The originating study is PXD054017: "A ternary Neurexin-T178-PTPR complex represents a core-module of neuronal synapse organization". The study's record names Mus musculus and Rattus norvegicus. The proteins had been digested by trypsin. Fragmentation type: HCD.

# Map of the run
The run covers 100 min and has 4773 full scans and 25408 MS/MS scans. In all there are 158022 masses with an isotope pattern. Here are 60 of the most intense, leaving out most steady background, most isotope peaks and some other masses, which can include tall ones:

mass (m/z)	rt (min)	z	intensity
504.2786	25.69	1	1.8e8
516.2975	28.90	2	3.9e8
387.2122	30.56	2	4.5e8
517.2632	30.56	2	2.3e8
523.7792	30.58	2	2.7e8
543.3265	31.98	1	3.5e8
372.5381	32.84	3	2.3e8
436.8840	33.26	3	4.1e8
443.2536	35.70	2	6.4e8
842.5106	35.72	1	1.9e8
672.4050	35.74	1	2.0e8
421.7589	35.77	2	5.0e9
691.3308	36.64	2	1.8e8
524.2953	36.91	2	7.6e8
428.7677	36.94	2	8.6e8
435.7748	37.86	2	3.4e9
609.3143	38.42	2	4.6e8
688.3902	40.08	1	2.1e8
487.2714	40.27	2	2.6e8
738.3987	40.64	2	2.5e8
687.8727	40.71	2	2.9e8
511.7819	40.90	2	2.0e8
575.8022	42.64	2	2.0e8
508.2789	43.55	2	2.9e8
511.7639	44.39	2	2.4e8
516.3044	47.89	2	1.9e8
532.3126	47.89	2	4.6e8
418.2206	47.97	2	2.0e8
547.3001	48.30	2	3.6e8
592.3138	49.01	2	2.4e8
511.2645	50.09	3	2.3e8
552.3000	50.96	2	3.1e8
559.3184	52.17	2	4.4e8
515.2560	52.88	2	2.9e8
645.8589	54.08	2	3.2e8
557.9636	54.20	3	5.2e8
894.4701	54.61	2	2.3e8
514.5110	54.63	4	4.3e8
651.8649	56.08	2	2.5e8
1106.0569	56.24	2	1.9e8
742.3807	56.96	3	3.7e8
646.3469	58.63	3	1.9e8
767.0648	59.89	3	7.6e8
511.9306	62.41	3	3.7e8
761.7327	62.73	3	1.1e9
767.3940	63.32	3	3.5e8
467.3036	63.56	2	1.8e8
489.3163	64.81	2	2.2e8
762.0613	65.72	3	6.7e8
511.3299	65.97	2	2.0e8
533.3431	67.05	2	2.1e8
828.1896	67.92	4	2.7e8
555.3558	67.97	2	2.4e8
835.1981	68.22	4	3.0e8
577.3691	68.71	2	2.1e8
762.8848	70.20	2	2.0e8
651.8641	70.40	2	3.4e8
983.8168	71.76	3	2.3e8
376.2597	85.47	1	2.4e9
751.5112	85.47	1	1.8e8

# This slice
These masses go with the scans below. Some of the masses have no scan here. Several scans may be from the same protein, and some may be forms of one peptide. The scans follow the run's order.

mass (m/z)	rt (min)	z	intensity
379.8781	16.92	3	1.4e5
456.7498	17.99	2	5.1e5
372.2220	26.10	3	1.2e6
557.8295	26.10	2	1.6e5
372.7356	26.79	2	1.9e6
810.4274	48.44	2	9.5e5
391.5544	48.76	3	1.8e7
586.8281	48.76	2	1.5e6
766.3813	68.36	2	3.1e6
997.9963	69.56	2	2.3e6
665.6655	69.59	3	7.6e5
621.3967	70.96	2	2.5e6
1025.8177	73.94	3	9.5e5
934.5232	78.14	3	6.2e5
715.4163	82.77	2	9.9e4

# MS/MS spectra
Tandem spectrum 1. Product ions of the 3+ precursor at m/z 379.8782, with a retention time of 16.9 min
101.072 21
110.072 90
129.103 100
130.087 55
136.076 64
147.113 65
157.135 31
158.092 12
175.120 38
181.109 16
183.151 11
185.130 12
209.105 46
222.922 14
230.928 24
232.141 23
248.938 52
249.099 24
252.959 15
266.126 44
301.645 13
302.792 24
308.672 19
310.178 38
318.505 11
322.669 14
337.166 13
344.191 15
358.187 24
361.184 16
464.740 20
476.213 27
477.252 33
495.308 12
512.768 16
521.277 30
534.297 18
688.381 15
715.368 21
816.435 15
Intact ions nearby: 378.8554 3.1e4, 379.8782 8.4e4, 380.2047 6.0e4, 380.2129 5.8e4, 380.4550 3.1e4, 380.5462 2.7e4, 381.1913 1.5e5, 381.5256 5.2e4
Putative IDs:
  LAHQHQLYK: 99%
Labelled peaks:
y1	147.113
y2	310.178
y5	688.381
y6	816.435
y7²⁺	477.252
y7³⁺	318.505
y8²⁺	512.768
b2	185.130
b6	715.368
b6²⁺	358.187
y1-H2O	129.103
y1-NH3	130.087
y4-NH3	534.297
a2	157.135
int(AH-CO)	181.109
int(AH)	209.105
int(HQ)	266.126
int(AHQ)	337.166
imm Q	101.072
imm H	110.072
imm Y	136.076

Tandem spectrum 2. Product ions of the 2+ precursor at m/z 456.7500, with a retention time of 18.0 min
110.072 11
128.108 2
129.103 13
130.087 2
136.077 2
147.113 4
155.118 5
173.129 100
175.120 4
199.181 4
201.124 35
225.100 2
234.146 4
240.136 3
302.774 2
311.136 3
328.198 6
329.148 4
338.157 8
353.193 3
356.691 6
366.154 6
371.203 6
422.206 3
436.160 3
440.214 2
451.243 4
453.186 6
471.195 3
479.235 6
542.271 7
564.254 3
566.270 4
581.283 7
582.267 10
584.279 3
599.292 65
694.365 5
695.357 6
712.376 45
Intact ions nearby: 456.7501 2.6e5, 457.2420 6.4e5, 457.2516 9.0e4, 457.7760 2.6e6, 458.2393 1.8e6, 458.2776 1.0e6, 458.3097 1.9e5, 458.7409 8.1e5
Putative IDs:
  SLIGGNHSK: 99%
Labelled peaks:
y1	147.113
y2	234.146
y3	371.203
y5	542.271
y6	599.292
y7	712.376
y7²⁺	356.691
b2	201.124
y1-H2O	129.103
y1-NH3	130.087
y3-H2O	353.193
y6-H2O	581.283
y6-NH3	582.267
y7-H2O	694.365
y7-NH3	695.357
a2	173.129
int(HS)	225.100
int(GGNH)	366.154
imm H	110.072

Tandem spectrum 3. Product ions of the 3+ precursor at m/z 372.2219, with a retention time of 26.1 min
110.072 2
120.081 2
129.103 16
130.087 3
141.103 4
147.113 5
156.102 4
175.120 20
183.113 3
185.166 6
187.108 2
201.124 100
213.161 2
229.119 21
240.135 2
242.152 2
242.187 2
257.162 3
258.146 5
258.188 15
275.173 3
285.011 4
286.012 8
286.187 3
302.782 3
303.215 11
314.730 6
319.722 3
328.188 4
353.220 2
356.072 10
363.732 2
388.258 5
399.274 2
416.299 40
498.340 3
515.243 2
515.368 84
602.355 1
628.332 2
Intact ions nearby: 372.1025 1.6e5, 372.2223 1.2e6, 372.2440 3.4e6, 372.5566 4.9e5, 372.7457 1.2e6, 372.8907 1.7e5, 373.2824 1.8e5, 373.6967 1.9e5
Putative IDs:
  IKEAADVIQK: 90%
Labelled peaks:
y1	147.113
y2	275.173
y3	388.258
y5	602.355
b2	242.187
b6	628.332
y1-H2O	129.103
y1-NH3	130.087
y2-H2O	257.162
y2-NH3	258.146
b3-H2O	353.220

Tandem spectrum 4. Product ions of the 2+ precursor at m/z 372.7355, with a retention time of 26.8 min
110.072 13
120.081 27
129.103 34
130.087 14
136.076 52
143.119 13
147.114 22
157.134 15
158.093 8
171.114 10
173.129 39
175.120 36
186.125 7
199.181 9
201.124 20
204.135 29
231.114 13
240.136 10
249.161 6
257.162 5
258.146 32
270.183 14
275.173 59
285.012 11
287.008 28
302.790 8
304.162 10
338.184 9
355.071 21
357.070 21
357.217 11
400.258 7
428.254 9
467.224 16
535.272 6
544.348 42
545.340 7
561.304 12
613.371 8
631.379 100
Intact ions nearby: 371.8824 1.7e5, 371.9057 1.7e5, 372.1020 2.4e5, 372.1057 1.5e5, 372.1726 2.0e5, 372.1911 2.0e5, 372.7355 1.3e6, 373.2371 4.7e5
Putative IDs:
  ISGIVAGK: 99%
Labelled peaks:
y1	147.114
y2	204.135
y3	275.173
y6	544.348
y7	631.379
b2	201.124
b3	258.146
y1-H2O	129.103
y1-NH3	130.087
y2-H2O	186.125
y3-H2O	257.162
y4-NH3	357.217
y7-H2O	613.371
b3-H2O	240.136
a2	173.129
int(GI-CO)	143.119
int(GI)	171.114
int(GIV)	270.183

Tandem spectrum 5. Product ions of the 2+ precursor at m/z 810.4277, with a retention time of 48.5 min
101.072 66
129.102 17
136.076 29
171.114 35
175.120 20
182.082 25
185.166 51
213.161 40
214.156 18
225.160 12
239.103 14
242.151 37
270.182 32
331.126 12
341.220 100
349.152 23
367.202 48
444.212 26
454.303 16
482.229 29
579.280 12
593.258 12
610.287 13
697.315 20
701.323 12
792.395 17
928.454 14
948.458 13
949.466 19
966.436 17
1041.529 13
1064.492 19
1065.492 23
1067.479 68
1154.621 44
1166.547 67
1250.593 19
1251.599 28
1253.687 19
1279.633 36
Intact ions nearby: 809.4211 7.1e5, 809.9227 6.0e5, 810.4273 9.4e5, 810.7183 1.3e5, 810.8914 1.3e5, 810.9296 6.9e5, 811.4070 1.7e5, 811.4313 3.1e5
Putative IDs:
  GIAVIVTGQGEQYER: 99%
Labelled peaks:
y1	175.120
y8	966.436
y9	1067.479
y10	1166.547
y11	1279.633
b2	171.114
b3	242.151
b4	341.220
b5	454.303
a3	214.156
imm Q	101.072
imm Y	136.076

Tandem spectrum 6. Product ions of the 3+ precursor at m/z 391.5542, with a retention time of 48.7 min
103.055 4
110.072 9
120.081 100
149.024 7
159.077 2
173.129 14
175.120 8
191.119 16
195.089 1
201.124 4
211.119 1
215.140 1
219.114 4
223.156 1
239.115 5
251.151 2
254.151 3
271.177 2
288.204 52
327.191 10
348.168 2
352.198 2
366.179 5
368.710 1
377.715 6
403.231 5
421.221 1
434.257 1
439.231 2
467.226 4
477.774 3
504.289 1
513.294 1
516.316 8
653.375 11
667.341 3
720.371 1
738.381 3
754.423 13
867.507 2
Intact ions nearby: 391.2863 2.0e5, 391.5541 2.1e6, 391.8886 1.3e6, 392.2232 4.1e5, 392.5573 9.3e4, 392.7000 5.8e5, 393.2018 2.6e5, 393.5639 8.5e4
Putative IDs:
  FASLTHLDIR: 99%
Labelled peaks:
y1	175.120
y2	288.204
y3	403.231
y4	516.316
y5	653.375
y5²⁺	327.191
y6	754.423
y6²⁺	377.715
y7	867.507
y7²⁺	434.257
y8²⁺	477.774
y9²⁺	513.294
b2	219.114
y2-NH3	271.177
y6-H2O²⁺	368.710
y9-H2O²⁺	504.289
a2	191.119
int(AS)	159.077
int(SL-CO)	173.129
int(SL)	201.124
int(TH-CO)	211.119
int(LT)	215.140
int(HL-CO)	223.156
int(TH)	239.115
int(HL)	251.151
int(LTH)	352.198
int(HLD)	366.179
int(SLTH)	439.231
int(THLD)	467.226
imm H	110.072
imm F	120.081

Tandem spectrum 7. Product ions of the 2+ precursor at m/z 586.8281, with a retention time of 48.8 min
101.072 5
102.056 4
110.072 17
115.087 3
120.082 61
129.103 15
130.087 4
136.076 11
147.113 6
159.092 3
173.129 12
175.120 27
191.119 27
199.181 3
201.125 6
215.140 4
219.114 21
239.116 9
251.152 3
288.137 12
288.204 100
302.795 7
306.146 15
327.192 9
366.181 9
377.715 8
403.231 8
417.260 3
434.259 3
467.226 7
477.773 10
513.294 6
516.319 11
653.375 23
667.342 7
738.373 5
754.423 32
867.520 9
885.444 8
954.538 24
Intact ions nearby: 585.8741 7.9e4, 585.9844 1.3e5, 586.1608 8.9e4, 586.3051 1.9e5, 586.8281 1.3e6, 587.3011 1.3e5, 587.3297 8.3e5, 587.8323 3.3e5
Same neutral mass as scan 6, in a different charge state and at about the same time. The peaks in common include that scan's y4, y5, y5²⁺, y6, y6²⁺, y7²⁺, y8²⁺ and y9²⁺.
Putative IDs:
  FASLTHLDIR: 99%
Labelled peaks:
y1	175.120
y2	288.204
y3	403.231
y4	516.319
y5	653.375
y5²⁺	327.192
y6	754.423
y6²⁺	377.715
y7²⁺	434.259
y8	954.538
y8²⁺	477.773
y9²⁺	513.294
b2	219.114
b3	306.146
b8	885.444
b3-H2O	288.137
a2	191.119
int(SL-CO)	173.129
int(SL)	201.125
int(LT)	215.140
int(TH)	239.116
int(HL)	251.152
int(HLD)	366.181
int(THLD)	467.226
imm H	110.072
imm F	120.082

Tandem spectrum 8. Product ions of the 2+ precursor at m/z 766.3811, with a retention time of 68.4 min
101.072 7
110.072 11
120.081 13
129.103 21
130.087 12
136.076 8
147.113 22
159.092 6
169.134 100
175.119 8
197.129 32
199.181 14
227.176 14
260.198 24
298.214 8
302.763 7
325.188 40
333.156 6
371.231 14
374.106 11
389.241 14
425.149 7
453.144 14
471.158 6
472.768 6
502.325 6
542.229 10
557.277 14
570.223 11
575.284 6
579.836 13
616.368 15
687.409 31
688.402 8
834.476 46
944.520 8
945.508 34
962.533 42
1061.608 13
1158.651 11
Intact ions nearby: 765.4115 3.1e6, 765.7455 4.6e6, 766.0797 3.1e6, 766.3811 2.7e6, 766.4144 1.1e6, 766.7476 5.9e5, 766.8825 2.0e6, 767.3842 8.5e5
Putative IDs:
  C(+39.99)ETPVQFANIELK: 70%
Labelled peaks:
y1	147.113
y2	260.198
y3	389.241
y4	502.325
y5	616.368
y6	687.409
y7	834.476
y8	962.533
y9	1061.608
y10	1158.651
y10²⁺	579.836
b3	374.106
b4	471.158
b5	570.223
y1-H2O	129.103
y1-NH3	130.087
y3-H2O	371.231
y8-H2O	944.520
y8-NH3	945.508
y8-H2O²⁺	472.768
b4-H2O	453.144
a5	542.229
int(PV-CO)	169.134
int(PV)	197.129
int(PVQ)	325.188
int(FAN)	333.156
imm Q	101.072
imm F	120.081

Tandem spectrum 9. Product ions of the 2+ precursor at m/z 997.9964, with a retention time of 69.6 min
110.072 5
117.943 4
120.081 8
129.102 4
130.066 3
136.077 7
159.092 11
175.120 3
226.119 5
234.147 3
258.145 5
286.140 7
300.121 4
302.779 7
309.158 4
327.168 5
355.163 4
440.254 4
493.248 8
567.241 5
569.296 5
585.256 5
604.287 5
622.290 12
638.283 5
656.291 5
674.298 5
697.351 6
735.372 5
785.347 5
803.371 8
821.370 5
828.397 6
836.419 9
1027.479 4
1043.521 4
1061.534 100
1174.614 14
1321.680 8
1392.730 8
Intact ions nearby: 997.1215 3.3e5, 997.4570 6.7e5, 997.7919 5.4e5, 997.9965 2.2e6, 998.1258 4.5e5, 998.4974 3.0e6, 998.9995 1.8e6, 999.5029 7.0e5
Putative IDs:
  DGLSTEAFIPQTIEQMSK: 99%
Labelled peaks:
y2	234.147
y4	493.248
y5	622.290
y6	735.372
y7	836.419
y9	1061.534
y10	1174.614
y11	1321.680
y12	1392.730
b3	286.140
b7	674.298
b8	821.370
y1-H2O	129.102
y5-H2O	604.287
y9-H2O	1043.521
b4-H2O	355.163
b6-H2O	585.256
b7-H2O	656.291
b8-H2O	803.371
a3	258.145
int(PQ)	226.119
int(PQT-H2O)	309.158
int(PQT)	327.168
int(IPQT)	440.254
int(PQTIE)	569.296
int(PQTIEQ)	697.351
imm F	120.081

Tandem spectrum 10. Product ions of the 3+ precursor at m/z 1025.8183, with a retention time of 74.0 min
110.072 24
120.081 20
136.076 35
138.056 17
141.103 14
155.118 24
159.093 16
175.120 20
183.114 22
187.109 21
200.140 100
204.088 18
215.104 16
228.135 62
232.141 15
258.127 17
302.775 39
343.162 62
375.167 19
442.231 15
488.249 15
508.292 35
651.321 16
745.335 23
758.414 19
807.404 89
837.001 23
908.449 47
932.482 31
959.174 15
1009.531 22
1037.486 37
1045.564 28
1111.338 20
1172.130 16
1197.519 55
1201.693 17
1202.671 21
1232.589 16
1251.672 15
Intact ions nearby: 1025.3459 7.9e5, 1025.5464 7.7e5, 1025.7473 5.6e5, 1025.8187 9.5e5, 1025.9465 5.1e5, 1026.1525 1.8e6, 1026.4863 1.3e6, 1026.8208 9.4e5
Putative IDs:
  AWLENMPYNIYIGEAIC(+57.02)ETPSDLYGR: 90%
Labelled peaks:
y1	175.120
y2	232.141
y4	508.292
y7	807.404
y8	908.449
y9	1037.486
y10	1197.519
b2	258.127
b6	745.335
b10	1232.589
int(PYN)	375.167
int(PYNI)	488.249
imm Y	136.076
imm W	159.093

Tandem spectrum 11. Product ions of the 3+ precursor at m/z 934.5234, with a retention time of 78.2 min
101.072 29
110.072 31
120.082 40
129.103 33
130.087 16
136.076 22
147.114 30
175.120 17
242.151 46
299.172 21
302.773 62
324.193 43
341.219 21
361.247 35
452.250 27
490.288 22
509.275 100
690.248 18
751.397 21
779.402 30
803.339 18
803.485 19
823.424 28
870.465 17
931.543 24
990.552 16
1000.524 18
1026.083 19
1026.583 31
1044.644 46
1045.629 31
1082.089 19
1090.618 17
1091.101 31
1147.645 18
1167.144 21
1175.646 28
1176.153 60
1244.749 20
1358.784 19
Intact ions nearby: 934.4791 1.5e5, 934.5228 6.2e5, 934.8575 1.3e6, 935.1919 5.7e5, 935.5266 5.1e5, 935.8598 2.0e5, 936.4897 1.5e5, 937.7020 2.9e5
Putative IDs:
  (-17.03)-QVIQGLEALKNEHNSILQSLLETLK: 99%
Labelled peaks:
y1	147.114
y3	361.247
y4	490.288
y7	803.485
y8	931.543
y9	1044.644
y11	1244.749
y12	1358.784
y17²⁺	990.552
y18²⁺	1026.083
y19²⁺	1090.618
y21²⁺	1175.646
b3	324.193
b4	452.250
b5	509.275
b7	751.397
b14²⁺	779.402
y1-H2O	129.103
y1-NH3	130.087
y19-NH3²⁺	1082.089
y21-NH3²⁺	1167.144
b16-H2O²⁺	870.465
b20-H2O²⁺	1091.101
b21-H2O²⁺	1147.645
int(IQ)	242.151
int(IQG)	299.172
int(VIQ)	341.219
imm Q	101.072
imm H	110.072
y18²⁺+i	1026.583
y21²⁺+i	1176.153

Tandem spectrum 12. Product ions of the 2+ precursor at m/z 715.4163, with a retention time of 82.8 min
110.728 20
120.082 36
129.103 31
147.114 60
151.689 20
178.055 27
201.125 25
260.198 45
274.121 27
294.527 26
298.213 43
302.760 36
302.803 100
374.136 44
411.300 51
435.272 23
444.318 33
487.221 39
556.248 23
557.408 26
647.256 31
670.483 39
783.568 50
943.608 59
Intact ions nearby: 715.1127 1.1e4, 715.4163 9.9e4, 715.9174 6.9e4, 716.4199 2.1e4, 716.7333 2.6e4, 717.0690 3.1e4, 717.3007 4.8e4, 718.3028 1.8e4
Putative IDs:
  (-17.03)-QFDLC(+57.02)LLLALIK: 99%
Labelled peaks:
y1	147.114
y2	260.198
y4	444.318
y5	557.408
y6	670.483
y7	783.568
y8	943.608
b3	374.136
b4	487.221
b5	647.256
y1-H2O	129.103
int(LC(+57.02))	274.121
int(LLA)	298.213
int(LLLA)	411.300
imm F	120.082

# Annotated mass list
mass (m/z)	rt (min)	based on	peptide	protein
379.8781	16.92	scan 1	LAHQHQLYK	Dzip3
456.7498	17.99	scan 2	SLIGGNHSK	Slitrk4
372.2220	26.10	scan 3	IKEAADVIQK	Exoc5
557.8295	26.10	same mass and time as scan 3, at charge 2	IKEAADVIQK	Exoc5
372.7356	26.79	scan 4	ISGIVAGK	Slitrk4
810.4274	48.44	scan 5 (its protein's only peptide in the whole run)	GIAVIVTGQGEQYER	Spast (rests on one peptide)
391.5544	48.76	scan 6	FASLTHLDIR	Slitrk4
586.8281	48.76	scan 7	FASLTHLDIR	Slitrk4
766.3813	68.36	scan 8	C(+39.99)ETPVQFANIELK (uncertain)	Slitrk4, if the peptide is right
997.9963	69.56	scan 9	DGLSTEAFIPQTIEQMSK	Slitrk4
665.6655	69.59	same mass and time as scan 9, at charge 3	DGLSTEAFIPQTIEQMSK	Slitrk4
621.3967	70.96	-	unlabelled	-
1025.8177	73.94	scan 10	AWLENMPYNIYIGEAIC(+57.02)ETPSDLYGR	Slitrk4
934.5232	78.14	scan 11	(-17.03)-QVIQGLEALKNEHNSILQSLLETLK	Klc1
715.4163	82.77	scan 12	(-17.03)-QFDLC(+57.02)LLLALIK	Dzip3

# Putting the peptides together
- Scans 1 and 12: 2 peptides of E3 ubiquitin-protein ligase DZIP3 (Dzip3, Q7TPV2, Mus musculus). These scans cover residues 465-476 and 753-761 of its 1204 residues.
- Scans 2, 4, 6, 7, 9 and 10: 5 peptides of SLIT and NTRK-like protein 4 (Slitrk4, Q810B8, Mus musculus). These scans cover residues 177-186, 226-251, 312-319, 679-696 and 793-801 of its 837 residues. Scan 8 may belong here too.